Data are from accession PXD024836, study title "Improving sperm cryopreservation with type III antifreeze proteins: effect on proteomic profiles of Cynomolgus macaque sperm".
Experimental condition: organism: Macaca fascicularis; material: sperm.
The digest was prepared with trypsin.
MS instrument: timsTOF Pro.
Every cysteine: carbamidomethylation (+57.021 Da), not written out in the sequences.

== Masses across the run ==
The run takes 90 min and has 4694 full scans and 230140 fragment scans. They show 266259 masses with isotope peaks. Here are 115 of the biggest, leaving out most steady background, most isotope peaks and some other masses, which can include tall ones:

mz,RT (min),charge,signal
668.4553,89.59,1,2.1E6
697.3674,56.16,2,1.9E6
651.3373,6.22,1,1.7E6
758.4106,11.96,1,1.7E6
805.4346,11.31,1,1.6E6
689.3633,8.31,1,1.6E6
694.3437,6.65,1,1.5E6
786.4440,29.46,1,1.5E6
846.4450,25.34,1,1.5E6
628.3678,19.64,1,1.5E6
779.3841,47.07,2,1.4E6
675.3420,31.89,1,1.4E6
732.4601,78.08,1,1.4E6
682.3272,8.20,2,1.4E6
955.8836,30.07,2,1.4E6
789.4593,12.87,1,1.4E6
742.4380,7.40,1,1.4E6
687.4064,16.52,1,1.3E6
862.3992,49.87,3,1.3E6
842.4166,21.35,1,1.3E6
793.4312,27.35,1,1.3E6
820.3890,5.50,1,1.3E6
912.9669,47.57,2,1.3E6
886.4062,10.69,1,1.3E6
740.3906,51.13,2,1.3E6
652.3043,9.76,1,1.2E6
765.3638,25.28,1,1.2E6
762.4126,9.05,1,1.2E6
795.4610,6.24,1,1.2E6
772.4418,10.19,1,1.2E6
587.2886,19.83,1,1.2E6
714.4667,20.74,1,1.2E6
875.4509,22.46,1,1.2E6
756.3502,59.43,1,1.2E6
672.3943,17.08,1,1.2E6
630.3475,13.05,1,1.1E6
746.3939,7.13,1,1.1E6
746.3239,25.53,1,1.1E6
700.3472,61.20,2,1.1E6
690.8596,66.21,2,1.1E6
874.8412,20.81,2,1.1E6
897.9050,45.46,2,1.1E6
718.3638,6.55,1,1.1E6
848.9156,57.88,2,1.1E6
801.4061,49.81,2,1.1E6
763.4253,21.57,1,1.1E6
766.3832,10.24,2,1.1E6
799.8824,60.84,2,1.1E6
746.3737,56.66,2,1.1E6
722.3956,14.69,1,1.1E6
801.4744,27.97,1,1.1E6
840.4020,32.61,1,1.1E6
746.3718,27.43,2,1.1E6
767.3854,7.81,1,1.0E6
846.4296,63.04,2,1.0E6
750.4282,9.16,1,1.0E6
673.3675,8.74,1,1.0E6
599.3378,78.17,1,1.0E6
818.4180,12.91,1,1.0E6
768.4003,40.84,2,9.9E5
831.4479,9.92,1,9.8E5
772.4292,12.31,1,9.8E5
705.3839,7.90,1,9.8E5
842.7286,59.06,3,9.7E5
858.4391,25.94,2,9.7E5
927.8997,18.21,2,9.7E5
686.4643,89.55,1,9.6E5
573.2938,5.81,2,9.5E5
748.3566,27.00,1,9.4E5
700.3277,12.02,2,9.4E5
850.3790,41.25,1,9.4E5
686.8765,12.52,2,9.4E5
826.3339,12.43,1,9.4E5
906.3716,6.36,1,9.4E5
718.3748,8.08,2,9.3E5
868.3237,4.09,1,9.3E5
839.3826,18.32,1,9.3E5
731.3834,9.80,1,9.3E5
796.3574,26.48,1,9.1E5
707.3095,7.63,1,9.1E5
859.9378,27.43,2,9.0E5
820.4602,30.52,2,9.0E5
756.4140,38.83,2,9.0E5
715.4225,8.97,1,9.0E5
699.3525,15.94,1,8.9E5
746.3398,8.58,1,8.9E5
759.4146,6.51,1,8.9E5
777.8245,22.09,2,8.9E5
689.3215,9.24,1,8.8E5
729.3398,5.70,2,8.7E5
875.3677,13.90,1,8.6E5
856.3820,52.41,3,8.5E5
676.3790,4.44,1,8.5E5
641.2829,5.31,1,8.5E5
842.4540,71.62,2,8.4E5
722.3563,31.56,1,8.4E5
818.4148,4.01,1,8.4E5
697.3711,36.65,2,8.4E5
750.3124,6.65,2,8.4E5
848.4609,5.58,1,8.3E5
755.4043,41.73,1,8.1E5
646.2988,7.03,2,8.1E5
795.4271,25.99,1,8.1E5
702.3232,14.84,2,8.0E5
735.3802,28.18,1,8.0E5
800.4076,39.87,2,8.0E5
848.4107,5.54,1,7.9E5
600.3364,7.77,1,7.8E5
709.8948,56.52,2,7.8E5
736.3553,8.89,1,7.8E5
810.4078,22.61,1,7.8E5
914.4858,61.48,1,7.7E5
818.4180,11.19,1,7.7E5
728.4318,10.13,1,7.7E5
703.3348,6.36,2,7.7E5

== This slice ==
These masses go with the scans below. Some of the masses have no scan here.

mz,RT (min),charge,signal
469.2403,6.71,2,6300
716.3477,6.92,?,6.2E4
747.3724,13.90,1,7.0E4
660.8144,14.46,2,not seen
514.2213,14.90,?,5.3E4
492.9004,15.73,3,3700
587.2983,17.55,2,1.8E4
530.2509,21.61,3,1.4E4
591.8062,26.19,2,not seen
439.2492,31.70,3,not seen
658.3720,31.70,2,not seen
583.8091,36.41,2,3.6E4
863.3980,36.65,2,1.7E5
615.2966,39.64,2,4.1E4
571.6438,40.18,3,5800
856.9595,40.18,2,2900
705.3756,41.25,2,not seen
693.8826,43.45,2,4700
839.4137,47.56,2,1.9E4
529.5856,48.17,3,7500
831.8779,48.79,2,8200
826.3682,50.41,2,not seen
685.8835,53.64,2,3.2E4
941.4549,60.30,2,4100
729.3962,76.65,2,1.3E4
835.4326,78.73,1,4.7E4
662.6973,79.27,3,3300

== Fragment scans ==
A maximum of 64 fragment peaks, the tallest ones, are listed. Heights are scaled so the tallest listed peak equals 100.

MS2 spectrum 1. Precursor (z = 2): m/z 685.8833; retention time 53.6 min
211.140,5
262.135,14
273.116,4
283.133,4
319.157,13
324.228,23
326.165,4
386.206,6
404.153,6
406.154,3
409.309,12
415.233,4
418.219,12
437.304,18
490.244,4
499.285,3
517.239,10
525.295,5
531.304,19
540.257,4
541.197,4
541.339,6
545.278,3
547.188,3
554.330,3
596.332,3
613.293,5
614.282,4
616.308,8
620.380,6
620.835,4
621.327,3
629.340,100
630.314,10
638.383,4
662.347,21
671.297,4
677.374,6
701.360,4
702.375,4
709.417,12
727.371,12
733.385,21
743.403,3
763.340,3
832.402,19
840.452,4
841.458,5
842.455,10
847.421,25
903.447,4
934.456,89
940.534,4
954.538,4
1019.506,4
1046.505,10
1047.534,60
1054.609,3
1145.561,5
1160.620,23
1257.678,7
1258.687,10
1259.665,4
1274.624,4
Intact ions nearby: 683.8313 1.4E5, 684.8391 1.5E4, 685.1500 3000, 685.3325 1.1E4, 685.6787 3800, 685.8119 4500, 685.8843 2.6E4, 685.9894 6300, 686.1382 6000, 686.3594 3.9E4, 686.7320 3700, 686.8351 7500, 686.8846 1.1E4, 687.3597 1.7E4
Candidate peptides:
1. IPIISNAMLVGDK, almost certain, 99%
Labelled peaks: 211.140 is b2, 262.135 is y2, 273.116 is int(SNA), 319.157 is y3, 324.228 is b3, 404.153 is int(SNAM), 415.233 is int(AMLV), 418.219 is y4, 437.304 is b4, 525.295 is int(PIISN), 531.304 is y5, 596.332 is int(PIISNA), 620.380 is b6-H2O, 620.835 is y12-NH3++, 629.340 is y12++, 638.383 is b6, 662.347 is y6, 677.374 is p-NH3++, 709.417 is b7, 733.385 is y7, 840.452 is b8, 847.421 is y8, 934.456 is y9, 1047.534 is y10, 1160.620 is y11, 1257.678 is y12, 1258.687 is y12 13C

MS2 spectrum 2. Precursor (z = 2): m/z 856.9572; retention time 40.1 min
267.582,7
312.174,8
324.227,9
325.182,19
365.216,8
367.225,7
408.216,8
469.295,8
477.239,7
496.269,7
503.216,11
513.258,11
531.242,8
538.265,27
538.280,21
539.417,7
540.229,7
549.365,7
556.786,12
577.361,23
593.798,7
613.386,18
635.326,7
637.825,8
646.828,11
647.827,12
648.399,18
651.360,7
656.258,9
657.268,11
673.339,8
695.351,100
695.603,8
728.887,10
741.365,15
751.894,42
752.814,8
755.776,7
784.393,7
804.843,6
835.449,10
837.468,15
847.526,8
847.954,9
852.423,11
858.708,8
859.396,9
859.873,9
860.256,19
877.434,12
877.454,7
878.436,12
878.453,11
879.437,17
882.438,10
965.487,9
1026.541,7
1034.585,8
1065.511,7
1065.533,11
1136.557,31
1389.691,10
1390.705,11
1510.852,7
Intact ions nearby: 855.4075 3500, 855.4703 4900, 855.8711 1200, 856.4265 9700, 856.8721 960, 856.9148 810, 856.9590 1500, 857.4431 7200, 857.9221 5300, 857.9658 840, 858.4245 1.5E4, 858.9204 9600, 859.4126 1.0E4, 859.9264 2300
Candidate peptides:
1. PILPGVATSPELPEHR, almost certain, 99%
Labelled peaks: 312.174 is y2, 324.227 is b3, 325.182 is int(PGVA), 477.239 is int(LPEH), 513.258 is int(PGVATS), 538.280 is y4, 577.361 is b6, 637.825 is y12-H2O++, 646.828 is y12++, 648.399 is b7, 651.360 is y5, 695.351 is y13++, 751.894 is y14++, 847.954 is p-H2O++, 877.454 is y7, 1065.533 is y9, 1136.557 is y10, 1389.691 is y13, 1390.705 is y13 13C

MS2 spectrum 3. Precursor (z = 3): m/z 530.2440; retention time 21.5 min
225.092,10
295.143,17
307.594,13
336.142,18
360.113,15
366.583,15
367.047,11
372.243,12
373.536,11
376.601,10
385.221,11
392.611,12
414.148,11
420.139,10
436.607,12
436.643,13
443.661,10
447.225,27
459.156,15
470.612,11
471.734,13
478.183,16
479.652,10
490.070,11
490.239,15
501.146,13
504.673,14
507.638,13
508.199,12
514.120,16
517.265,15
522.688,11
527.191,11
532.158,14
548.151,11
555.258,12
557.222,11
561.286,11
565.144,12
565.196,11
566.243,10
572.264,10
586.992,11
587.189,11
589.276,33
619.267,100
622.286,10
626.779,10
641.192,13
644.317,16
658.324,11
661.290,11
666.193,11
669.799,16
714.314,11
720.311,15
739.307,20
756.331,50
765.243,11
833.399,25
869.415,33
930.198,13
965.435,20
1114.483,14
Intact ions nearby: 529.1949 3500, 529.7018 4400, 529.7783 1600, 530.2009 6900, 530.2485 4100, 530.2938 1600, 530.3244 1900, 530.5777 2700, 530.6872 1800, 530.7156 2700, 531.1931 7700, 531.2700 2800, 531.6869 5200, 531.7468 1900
Candidate peptides:
1. HLSHNMLHGDGTNR, highly likely, 90%
Labelled peaks: 295.143 is b5++, 447.225 is y4, 561.286 is a5, 589.276 is b5, 619.267 is y6, 661.290 is y12-NH3++, 669.799 is y12++, 720.311 is b6, 739.307 is y7-NH3, 756.331 is y7, 833.399 is b7, 869.415 is y8, 1114.483 is y10

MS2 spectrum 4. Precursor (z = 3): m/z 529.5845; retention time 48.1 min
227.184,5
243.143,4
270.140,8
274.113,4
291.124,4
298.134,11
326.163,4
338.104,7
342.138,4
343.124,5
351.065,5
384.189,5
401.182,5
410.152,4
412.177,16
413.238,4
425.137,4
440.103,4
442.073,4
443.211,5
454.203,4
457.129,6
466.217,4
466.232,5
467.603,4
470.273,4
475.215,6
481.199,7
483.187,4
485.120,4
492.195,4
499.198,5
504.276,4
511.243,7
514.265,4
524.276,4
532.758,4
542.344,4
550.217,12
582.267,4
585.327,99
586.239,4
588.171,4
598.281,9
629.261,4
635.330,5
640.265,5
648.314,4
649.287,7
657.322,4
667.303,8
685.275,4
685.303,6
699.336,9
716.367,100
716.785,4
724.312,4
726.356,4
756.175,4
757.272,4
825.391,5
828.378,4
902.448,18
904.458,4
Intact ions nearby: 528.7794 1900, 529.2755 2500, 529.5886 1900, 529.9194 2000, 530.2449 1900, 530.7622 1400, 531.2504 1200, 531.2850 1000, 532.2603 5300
Candidate peptides:
1. VPEANSSWMDT[Dehydrated]VIR, less likely, 20%
2. VPEANSSWMD[Dehydrated]TVIR, less likely, 20%
Too few site-determining ions to place the modification firmly.
Labelled peaks (first sequence): 274.113 is int(SW), 298.134 is int(PEA), 326.163 is b3, 412.177 is int(PEAN), 443.211 is y7-NH3++, 511.243 is b5, 585.327 is y5, 586.239 is int(PEANSS), 598.281 is b6, 667.303 is b7-H2O, 685.303 is b7, 699.336 is y6-NH3, 716.367 is y6, 902.448 is y7

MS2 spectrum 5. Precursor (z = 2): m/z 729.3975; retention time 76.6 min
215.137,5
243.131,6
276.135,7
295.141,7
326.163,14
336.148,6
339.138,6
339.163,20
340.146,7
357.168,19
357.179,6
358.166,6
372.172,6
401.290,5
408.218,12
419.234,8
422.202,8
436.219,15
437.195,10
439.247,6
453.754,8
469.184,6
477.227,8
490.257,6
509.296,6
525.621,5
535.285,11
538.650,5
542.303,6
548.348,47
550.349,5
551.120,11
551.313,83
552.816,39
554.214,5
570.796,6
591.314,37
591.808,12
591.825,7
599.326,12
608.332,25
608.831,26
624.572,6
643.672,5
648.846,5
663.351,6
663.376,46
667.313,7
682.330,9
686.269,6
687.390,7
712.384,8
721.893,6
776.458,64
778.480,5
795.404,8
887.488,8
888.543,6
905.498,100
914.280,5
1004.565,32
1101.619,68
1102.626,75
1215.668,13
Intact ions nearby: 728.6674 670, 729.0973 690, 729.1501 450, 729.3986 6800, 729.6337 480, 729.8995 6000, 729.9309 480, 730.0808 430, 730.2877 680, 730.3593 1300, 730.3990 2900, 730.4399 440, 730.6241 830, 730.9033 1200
Candidate peptides:
1. ELNPVELDFLLR, almost certain, 99%
Labelled peaks: 215.137 is a2, 243.131 is b2, 339.163 is b3-H2O, 340.146 is b3-NH3, 357.179 is b3, 401.290 is y3, 436.219 is b4-H2O, 437.195 is b4-NH3, 439.247 is int(PVEL), 535.285 is b5-H2O, 542.303 is y9-H2O++, 548.348 is y4, 551.313 is y9++, 599.326 is y10-H2O++, 608.332 is y10++, 608.831 is y10++ 13C, 663.376 is y5, 682.330 is b6, 776.458 is y6, 795.404 is b7, 887.488 is y7-H2O, 905.498 is y7, 1004.565 is y8, 1101.619 is y9, 1102.626 is y9 13C, 1215.668 is y10

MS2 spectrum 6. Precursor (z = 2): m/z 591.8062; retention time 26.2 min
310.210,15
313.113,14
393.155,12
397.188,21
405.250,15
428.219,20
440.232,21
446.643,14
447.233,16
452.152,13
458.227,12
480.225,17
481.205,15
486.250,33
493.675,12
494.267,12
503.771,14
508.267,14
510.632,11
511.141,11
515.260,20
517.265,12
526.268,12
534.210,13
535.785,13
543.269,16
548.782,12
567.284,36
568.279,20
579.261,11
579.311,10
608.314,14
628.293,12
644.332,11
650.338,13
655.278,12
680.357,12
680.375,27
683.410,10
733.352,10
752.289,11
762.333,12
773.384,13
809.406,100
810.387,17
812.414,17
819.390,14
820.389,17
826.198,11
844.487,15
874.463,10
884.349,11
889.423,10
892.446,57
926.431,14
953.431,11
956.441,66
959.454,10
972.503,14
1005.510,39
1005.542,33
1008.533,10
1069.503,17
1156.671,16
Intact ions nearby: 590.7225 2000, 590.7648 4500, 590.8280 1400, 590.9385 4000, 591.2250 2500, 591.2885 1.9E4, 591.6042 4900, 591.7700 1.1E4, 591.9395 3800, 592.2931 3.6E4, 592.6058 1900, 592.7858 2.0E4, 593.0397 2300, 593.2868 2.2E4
Candidate peptides:
1. ILM[Oxidation]ELQTYR, almost certain, 98%
Labelled peaks: 526.268 is y8-H2O++, 567.284 is y4, 680.375 is y5, 809.406 is y6, 956.441 is y7, 1005.542 is y8-CH4SO

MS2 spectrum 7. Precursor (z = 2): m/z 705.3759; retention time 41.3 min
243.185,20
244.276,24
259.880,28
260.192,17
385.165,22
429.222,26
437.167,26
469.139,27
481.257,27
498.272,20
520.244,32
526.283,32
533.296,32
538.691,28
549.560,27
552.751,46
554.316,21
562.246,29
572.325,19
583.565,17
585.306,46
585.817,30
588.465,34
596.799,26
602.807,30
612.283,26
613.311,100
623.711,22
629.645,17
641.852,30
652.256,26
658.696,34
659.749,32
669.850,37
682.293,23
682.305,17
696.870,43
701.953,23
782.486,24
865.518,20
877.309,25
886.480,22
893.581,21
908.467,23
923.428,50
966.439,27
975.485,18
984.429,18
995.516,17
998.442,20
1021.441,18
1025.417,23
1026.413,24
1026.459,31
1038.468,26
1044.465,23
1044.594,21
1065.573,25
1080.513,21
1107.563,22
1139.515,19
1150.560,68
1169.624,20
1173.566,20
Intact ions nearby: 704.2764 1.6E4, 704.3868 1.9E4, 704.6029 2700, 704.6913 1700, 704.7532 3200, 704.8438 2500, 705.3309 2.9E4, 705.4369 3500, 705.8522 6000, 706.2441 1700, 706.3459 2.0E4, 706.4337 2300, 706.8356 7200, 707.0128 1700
Candidate peptides:
1. ALCAEHQINLIK, almost certain, 99%
Labelled peaks: 260.192 is y2, 533.296 is y9++, 613.311 is y10++, 669.850 is y11++, 682.293 is b6, 696.870 is p-NH3++, 865.518 is y7, 923.428 is b8, 1065.573 is y9, 1150.560 is b10

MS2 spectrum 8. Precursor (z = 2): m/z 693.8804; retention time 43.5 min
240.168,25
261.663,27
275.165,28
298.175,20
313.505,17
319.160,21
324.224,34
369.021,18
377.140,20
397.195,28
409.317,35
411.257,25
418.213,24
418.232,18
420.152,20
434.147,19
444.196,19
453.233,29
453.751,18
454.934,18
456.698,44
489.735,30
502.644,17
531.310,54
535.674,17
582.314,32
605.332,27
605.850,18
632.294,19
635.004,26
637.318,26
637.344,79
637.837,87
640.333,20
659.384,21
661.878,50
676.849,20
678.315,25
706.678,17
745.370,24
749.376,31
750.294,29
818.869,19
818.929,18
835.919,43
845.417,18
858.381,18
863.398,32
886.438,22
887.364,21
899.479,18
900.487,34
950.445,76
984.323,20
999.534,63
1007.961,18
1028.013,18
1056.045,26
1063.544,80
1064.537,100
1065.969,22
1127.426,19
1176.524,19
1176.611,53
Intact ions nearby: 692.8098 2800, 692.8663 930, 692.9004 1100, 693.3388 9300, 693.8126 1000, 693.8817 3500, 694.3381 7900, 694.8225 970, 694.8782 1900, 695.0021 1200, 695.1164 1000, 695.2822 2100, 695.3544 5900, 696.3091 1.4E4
Against scan 1, the neutral mass is about 15.99 Da heavier. Recurring here: that scan's b3, y3 and y5. Shifted by that mass, divided by the ion's charge: scan 1's y7 to 749.376, y9 to 950.445, y10 to 1063.544, y11 to 1176.611, y12++ to 637.344.
Candidate peptides:
1. IPIISNAM[Oxidation]LVGDK, almost certain, 99%
Labelled peaks: 319.160 is y3, 324.224 is b3, 411.257 is int(PIIS), 418.232 is y4, 420.152 is int(SNAM[Oxidation]), 531.310 is y5, 637.344 is y12++, 749.376 is y7, 845.417 is y8-H2O, 950.445 is y9, 999.534 is y10-CH4SO, 1063.544 is y10, 1064.537 is y10 13C, 1176.611 is y11

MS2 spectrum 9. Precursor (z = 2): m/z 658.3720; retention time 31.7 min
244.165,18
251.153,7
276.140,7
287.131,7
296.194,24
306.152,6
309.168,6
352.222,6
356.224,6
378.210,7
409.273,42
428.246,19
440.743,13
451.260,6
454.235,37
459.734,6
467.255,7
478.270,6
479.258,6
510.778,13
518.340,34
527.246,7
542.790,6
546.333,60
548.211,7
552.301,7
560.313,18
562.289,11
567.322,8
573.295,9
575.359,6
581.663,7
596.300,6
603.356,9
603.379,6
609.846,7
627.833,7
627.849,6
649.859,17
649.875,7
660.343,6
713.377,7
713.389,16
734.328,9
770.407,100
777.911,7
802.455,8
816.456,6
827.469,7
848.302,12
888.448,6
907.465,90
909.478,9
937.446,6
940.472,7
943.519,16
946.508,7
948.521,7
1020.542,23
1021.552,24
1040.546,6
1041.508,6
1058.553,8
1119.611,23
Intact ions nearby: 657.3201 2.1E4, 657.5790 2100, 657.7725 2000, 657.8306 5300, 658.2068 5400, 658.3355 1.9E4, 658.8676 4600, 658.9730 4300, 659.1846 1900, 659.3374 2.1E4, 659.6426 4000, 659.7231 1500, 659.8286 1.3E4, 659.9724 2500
Candidate peptides:
1. PVVLHGPQALER, almost certain, 99%
Labelled peaks: 287.131 is y2-NH3, 296.194 is b3, 409.273 is b4, 454.235 is y8++, 510.778 is y9++, 518.340 is a5, 546.333 is b5, 560.313 is y10++, 575.359 is a6, 603.356 is b6, 609.846 is y11++, 649.859 is p-NH3++, 713.389 is y6, 770.407 is y7, 907.465 is y8, 1020.542 is y9, 1021.552 is y9 13C, 1119.611 is y10

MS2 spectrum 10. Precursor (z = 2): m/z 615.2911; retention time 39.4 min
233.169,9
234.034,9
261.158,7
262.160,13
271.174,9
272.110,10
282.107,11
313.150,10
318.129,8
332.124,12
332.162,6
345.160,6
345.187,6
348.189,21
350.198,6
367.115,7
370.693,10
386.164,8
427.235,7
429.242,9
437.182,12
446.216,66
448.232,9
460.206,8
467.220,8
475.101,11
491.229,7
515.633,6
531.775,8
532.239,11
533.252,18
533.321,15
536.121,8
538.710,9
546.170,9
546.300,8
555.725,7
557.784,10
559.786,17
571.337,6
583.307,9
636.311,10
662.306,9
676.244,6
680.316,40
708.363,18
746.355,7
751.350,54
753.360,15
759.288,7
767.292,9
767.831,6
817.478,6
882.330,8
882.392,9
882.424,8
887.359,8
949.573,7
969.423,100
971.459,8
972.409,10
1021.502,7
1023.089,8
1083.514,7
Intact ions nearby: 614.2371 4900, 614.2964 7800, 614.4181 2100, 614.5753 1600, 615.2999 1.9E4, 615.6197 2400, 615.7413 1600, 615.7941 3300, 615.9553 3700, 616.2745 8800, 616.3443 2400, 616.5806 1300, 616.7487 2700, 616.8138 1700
Candidate peptides:
1. FISMAFSPDSK, almost certain, 99%
Labelled peaks: 261.158 is b2, 332.162 is int(ISM), 348.189 is b3, 437.182 is int(SMAF), 446.216 is y4, 533.252 is y5, 662.306 is y6-H2O, 680.316 is y6, 751.350 is y7, 882.392 is y8, 969.423 is y9

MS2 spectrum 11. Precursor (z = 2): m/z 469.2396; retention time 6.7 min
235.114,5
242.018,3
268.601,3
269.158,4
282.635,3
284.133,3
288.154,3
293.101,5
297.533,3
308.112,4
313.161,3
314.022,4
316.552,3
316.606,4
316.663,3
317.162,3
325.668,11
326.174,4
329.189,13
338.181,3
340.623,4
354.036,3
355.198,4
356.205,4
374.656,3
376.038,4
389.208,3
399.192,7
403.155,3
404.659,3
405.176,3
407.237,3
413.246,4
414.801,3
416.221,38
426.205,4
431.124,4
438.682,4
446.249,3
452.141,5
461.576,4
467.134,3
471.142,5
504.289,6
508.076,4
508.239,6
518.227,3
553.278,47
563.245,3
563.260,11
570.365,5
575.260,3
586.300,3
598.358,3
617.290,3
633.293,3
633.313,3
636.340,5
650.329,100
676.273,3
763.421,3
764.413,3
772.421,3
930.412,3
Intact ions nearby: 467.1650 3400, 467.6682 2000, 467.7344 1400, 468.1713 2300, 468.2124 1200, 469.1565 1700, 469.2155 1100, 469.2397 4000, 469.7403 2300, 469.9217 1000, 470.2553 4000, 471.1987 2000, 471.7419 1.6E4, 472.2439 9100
Candidate peptides:
1. SSLPHSPGR, almost certain, 98%
Labelled peaks: 288.154 is b3, 316.663 is y6-H2O++, 325.668 is y6++, 329.189 is y3, 399.192 is y4-NH3, 416.221 is y4, 553.278 is y5, 650.329 is y6, 763.421 is y7

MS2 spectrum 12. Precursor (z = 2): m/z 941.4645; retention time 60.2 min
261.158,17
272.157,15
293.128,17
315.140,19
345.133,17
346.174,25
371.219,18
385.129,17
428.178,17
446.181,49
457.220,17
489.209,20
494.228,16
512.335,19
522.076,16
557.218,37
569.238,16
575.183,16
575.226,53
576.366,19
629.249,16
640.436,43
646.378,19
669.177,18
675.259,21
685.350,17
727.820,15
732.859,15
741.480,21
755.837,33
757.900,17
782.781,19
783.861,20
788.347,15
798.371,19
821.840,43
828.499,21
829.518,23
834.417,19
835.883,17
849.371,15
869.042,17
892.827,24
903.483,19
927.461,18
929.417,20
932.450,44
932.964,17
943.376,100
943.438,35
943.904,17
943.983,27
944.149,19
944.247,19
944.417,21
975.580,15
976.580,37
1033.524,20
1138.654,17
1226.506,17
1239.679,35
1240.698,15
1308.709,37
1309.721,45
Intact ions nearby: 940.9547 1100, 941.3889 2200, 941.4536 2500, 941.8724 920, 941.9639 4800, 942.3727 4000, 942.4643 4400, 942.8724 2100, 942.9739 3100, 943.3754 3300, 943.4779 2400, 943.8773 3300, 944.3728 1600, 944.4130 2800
Candidate peptides: unidentified

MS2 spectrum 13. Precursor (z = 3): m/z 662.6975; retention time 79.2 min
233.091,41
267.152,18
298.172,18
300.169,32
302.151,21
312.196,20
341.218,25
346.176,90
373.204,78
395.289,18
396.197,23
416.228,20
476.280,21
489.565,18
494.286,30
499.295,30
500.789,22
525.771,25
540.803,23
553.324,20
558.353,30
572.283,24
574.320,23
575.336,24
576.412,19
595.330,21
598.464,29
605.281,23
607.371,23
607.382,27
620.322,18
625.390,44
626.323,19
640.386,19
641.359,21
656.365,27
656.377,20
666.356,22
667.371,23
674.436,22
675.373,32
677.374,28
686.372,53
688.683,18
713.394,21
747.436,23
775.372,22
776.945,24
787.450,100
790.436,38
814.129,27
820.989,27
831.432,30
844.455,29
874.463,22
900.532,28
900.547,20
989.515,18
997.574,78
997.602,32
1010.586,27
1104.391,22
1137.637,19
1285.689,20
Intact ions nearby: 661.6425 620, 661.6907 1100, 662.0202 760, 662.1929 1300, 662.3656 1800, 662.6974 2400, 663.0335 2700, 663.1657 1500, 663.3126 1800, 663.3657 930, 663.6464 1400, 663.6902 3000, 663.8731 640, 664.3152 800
Candidate peptides:
1. MTIAPGLFGTPLLTSLPEK, highly likely, 90%
Labelled peaks: 233.091 is b2, 298.172 is int(SLP), 346.176 is b3, 373.204 is y3, 499.295 is y9++, 540.803 is y10-H2O++, 625.390 is int(PLLTSL), 656.365 is y6-H2O, 666.356 is b7-H2O, 787.450 is y7, 831.432 is b8, 900.547 is y8, 989.515 is b10, 997.602 is y9, 1137.637 is y11-H2O, 1285.689 is y12-NH3

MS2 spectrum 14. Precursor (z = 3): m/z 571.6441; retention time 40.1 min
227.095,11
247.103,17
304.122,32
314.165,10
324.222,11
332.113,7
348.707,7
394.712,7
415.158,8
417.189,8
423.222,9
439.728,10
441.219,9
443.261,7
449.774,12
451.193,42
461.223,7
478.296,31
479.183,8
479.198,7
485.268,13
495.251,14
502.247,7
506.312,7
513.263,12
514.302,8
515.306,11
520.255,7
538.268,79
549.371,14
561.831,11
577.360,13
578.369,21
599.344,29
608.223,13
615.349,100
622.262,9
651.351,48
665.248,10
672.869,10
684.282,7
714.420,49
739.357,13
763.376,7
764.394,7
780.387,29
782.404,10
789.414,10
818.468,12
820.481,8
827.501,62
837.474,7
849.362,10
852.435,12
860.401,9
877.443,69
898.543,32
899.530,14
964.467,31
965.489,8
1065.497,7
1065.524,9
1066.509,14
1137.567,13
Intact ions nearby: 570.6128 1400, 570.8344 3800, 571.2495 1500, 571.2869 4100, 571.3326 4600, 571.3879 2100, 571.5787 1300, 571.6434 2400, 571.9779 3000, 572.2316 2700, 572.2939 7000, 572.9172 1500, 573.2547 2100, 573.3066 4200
Same neutral mass as scan 2, in a different charge state and at about the same time. Shared peaks include scan 2's b3, b6, y4, y5, y7 and y9.
Candidate peptides:
1. PILPGVATSPELPEHR, almost certain, 99%
Labelled peaks: 324.222 is b3, 441.219 is y3, 478.296 is b5, 513.263 is int(PGVATS), 520.255 is y4-H2O, 538.268 is y4, 549.371 is a6, 577.360 is b6, 651.351 is y5, 763.376 is y6-NH3, 780.387 is y6, 818.468 is b9-H2O, 860.401 is y7-NH3, 877.443 is y7, 964.467 is y8, 1065.524 is y9

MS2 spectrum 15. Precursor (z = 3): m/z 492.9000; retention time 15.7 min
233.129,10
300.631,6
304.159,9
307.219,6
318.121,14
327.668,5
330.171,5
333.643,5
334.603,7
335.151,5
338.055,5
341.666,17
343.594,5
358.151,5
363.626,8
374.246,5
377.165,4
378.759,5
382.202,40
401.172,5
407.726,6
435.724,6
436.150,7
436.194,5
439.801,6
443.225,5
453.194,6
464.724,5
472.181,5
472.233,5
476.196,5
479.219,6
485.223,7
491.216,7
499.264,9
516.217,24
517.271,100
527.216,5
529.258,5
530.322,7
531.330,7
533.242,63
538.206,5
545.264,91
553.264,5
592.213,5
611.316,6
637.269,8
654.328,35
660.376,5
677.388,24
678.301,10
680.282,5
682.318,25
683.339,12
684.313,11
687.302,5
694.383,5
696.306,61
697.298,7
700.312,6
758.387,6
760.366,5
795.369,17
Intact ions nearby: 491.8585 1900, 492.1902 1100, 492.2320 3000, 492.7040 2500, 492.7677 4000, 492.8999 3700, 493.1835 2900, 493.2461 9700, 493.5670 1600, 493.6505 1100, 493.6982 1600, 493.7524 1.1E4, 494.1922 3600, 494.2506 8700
Candidate peptides:
1. QT[Dehydrated]LGYHVYPTCR, more likely than not, 80%
Labelled peaks: 318.121 is y2-NH3, 335.151 is y2, 341.666 is b6++, 382.202 is b4, 436.194 is y3, 516.217 is y4-NH3, 517.271 is a5, 533.242 is y4, 545.264 is b5, 654.328 is a6, 678.301 is y5-H2O, 682.318 is b6, 696.306 is y5, 795.369 is y6

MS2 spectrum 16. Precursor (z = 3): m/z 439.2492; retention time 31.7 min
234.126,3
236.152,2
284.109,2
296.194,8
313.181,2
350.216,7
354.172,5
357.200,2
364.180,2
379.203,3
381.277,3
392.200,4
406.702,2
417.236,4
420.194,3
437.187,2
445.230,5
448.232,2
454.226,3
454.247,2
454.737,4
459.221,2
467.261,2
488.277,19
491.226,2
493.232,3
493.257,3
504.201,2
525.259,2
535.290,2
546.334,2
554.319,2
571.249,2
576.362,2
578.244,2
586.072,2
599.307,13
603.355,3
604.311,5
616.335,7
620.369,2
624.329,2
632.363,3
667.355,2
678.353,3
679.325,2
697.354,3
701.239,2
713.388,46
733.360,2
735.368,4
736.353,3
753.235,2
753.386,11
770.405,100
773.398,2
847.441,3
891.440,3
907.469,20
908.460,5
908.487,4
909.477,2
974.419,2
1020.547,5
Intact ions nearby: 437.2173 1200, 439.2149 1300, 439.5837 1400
Same neutral mass as scan 9, at another charge and at about the same time. The peaks in common include scan 9's b3, b5, b6, y6, y7, y8 and y9.
Candidate peptides:
1. PVVLHGPQALER, almost certain, 99%
Labelled peaks: 296.194 is b3, 350.216 is int(VLH), 354.172 is int(GPQA), 357.200 is y6++, 420.194 is int(HGPQ), 445.230 is y8-H2O++, 488.277 is y4, 546.334 is b5, 599.307 is y5-NH3, 603.355 is b6, 616.335 is y5, 713.388 is y6, 753.386 is y7-NH3, 770.405 is y7, 907.469 is y8, 1020.547 is y9

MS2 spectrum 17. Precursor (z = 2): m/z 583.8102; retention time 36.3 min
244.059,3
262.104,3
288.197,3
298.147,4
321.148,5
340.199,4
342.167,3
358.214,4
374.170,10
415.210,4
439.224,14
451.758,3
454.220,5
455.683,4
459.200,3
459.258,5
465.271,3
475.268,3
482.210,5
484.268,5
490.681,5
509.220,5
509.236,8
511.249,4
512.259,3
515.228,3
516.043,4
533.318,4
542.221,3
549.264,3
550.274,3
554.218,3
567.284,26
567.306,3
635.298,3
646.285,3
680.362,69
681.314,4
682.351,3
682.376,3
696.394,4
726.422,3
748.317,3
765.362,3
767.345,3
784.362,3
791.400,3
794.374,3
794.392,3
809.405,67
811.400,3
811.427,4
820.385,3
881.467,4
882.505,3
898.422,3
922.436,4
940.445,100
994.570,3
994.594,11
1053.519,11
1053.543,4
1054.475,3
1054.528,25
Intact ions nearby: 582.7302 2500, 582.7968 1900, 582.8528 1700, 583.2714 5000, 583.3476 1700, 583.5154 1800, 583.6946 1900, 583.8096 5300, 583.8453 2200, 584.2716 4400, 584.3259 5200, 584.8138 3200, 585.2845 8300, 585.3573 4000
Relative to scan 6, this peptide measures about 15.99 Da lighter. Shared peaks include that scan's y4, y5 and y6. Moved by the same mass: that scan's y7 to 940.445.
Candidate peptides:
1. ILMELQTYR, almost certain, 99%
Labelled peaks: 321.148 is y2-NH3, 340.199 is b3-H2O, 358.214 is b3, 374.170 is int(LME), 439.224 is y3, 549.264 is y4-H2O, 567.284 is y4, 680.362 is y5, 791.400 is y6-H2O, 809.405 is y6, 811.427 is b7-H2O, 922.436 is y7-H2O, 940.445 is y7, 1053.543 is y8

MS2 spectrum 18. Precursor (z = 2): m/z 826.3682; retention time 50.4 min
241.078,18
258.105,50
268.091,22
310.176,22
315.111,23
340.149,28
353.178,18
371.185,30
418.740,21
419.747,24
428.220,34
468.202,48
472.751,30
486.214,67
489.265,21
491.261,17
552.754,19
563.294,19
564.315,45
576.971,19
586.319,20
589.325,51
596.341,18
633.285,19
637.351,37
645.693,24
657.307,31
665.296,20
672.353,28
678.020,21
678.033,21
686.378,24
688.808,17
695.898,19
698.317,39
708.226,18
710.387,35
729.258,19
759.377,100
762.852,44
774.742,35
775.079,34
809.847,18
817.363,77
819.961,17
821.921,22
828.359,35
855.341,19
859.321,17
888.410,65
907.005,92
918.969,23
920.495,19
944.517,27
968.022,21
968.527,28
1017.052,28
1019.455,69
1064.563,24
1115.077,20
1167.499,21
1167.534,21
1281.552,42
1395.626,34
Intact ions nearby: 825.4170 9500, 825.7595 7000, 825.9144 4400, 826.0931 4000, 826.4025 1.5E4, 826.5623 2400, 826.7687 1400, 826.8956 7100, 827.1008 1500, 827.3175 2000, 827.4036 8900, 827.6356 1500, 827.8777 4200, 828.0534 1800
Candidate peptides:
1. EQLDFMESMLSHGK, almost certain, 99%
Labelled peaks: 241.078 is b2-NH3, 258.105 is b2, 353.178 is b3-H2O, 371.185 is y7-H2O++, 428.220 is y4, 468.202 is b4-H2O, 486.214 is b4, 633.285 is b5, 672.353 is y6, 688.808 is y12-H2O++, 759.377 is y7, 817.363 is p-H2O++, 888.410 is y8, 1019.455 is y9, 1281.552 is y11

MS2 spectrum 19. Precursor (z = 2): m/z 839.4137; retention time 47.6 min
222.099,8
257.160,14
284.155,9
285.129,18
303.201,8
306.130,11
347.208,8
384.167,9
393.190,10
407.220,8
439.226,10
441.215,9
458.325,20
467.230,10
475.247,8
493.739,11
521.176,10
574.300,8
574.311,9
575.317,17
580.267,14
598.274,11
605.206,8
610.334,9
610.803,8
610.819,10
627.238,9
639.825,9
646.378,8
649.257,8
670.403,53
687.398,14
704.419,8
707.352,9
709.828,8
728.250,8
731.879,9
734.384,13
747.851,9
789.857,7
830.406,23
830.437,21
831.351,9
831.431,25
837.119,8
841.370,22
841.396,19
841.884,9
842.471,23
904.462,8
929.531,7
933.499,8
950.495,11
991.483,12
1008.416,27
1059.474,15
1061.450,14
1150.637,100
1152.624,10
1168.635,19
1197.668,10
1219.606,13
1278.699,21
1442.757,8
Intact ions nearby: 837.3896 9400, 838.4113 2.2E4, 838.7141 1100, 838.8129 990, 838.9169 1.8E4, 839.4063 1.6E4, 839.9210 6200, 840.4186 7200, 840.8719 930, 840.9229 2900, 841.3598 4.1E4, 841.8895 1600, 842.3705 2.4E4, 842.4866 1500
Candidate peptides:
1. HFTVMNYDPDVVLK, highly likely, 90%
Labelled peaks: 285.129 is b2, 458.325 is y4, 467.230 is b4-H2O, 598.274 is b5-H2O, 670.403 is y6, 709.828 is b12++, 830.406 is p-H2O++, 1008.416 is b8

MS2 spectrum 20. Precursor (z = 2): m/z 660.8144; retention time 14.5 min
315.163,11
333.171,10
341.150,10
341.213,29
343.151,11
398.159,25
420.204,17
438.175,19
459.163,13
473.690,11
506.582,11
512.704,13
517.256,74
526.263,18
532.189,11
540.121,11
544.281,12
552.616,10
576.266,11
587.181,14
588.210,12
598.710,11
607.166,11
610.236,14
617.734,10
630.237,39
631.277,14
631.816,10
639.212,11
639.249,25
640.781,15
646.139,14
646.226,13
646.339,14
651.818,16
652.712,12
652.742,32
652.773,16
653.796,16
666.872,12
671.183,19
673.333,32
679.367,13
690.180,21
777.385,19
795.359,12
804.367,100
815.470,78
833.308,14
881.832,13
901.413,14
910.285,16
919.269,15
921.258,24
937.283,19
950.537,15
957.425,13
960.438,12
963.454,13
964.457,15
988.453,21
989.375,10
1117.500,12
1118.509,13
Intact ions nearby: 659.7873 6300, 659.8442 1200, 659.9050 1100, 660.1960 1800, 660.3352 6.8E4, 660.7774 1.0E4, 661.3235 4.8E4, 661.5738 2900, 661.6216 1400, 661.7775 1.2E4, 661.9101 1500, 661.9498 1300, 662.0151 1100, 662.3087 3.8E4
Candidate peptides:
1. SNRPAFMPSEGK, almost certain, 99%
Labelled peaks: 315.163 is y3-H2O, 333.171 is y3, 341.150 is b3-NH3, 420.204 is y4, 517.256 is y5, 526.263 is b5, 631.277 is y6-NH3, 651.818 is p-H2O++, 673.333 is b6, 795.359 is y7, 804.367 is b7, 901.413 is b8, 963.454 is y9, 964.457 is y9 13C, 988.453 is b9, 1117.500 is b10, 1118.509 is b10 13C

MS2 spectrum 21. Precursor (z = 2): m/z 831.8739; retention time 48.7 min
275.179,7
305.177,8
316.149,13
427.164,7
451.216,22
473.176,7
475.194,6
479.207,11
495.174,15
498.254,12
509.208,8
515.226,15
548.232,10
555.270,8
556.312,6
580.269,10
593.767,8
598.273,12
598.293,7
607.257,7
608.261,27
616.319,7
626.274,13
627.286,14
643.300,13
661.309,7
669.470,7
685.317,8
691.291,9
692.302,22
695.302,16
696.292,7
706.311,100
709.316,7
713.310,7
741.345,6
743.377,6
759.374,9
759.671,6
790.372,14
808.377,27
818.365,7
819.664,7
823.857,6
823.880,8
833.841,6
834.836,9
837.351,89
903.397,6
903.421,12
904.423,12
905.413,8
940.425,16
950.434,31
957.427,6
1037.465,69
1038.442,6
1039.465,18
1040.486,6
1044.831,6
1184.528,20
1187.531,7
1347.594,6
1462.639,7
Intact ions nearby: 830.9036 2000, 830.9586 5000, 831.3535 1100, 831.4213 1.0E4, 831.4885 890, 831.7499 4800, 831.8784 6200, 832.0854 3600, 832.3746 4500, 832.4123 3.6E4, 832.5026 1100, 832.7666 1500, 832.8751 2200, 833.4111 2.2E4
Candidate peptides:
1. TVDYFSIMPSGCASK, almost certain, 99%
Labelled peaks: 305.177 is y3, 316.149 is b3, 451.216 is a4, 473.176 is int(PSGCA), 479.207 is b4, 608.261 is b5-H2O, 626.274 is b5, 685.317 is a6, 695.302 is b6-H2O, 706.311 is y7, 713.310 is b6, 808.377 is b7-H2O, 837.351 is y8, 950.434 is y9, 957.427 is b8, 1037.465 is y10, 1184.528 is y11, 1347.594 is y12, 1462.639 is y13

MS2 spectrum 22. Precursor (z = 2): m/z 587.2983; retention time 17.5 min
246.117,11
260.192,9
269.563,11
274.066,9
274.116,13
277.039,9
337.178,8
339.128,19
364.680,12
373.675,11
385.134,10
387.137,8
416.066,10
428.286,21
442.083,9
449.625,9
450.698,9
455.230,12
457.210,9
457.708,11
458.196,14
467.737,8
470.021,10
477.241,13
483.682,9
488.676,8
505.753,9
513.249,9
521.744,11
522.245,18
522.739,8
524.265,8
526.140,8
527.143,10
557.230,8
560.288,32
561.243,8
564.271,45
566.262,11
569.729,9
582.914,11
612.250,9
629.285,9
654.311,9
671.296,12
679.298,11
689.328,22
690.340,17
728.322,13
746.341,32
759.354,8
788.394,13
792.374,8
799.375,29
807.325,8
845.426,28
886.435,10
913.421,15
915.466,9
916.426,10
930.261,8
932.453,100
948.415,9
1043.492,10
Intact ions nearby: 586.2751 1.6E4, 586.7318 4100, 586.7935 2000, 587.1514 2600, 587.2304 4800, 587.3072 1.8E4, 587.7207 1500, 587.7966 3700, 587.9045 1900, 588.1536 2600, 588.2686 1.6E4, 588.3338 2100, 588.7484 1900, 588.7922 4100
Candidate peptides:
1. LQSGVECRPK, almost certain, 99%
Labelled peaks: 457.210 is b8-NH3++, 521.744 is y9-H2O++, 522.245 is y9-NH3++, 560.288 is y4, 689.328 is y5, 788.394 is y6, 845.426 is y7, 932.453 is y8, 1043.492 is y9-NH3

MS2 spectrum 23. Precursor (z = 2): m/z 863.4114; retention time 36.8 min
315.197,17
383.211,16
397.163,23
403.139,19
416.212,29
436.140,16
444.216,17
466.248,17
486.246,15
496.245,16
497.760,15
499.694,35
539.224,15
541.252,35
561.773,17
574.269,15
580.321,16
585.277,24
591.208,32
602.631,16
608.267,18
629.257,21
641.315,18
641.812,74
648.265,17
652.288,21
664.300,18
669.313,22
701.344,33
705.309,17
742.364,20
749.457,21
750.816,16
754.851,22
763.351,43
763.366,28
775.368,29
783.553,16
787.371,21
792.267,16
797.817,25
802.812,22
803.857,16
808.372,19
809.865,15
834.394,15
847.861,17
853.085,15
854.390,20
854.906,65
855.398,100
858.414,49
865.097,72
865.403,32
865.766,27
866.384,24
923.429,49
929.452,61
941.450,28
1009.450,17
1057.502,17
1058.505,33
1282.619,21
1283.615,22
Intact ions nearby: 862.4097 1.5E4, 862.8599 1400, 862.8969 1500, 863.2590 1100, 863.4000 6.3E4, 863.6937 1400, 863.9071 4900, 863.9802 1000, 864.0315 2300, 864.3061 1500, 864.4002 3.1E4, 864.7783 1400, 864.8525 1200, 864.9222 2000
Candidate peptides:
1. LSENPQQAASSFGPHR, almost certain, 99%
Labelled peaks: 466.248 is y4, 496.245 is int(PQQAA), 541.252 is b5, 641.812 is y12++, 652.288 is b6-NH3, 669.313 is b6, 754.851 is y14-NH3++, 763.351 is y14++, 787.371 is y7, 854.906 is p-NH3++, 858.414 is y8, 929.452 is y9, 1009.450 is b10-NH3, 1057.502 is y10, 1282.619 is y12, 1283.615 is y12 13C

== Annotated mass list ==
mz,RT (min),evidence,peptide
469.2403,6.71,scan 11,SSLPHSPGR
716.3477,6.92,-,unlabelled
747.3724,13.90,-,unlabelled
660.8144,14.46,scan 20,SNRPAFMPSEGK
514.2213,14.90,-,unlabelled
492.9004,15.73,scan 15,QT[Dehydrated]LGYHVYPTCR (uncertain)
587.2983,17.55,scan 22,LQSGVECRPK
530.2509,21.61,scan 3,HLSHNMLHGDGTNR
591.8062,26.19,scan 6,ILM[Oxidation]ELQTYR
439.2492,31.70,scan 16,PVVLHGPQALER
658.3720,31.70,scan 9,PVVLHGPQALER
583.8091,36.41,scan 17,ILMELQTYR
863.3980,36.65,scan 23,LSENPQQAASSFGPHR
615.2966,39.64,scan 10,FISMAFSPDSK
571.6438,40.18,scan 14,PILPGVATSPELPEHR
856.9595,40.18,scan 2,PILPGVATSPELPEHR
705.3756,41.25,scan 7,ALCAEHQINLIK
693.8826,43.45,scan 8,IPIISNAM[Oxidation]LVGDK
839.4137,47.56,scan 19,HFTVMNYDPDVVLK
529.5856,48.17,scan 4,VPEANSSWMDT[Dehydrated]VIR (only a guess)
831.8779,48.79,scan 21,TVDYFSIMPSGCASK
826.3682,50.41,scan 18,EQLDFMESMLSHGK
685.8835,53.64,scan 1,IPIISNAMLVGDK
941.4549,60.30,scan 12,unlabelled
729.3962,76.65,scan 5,ELNPVELDFLLR
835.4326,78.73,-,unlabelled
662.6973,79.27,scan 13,MTIAPGLFGTPLLTSLPEK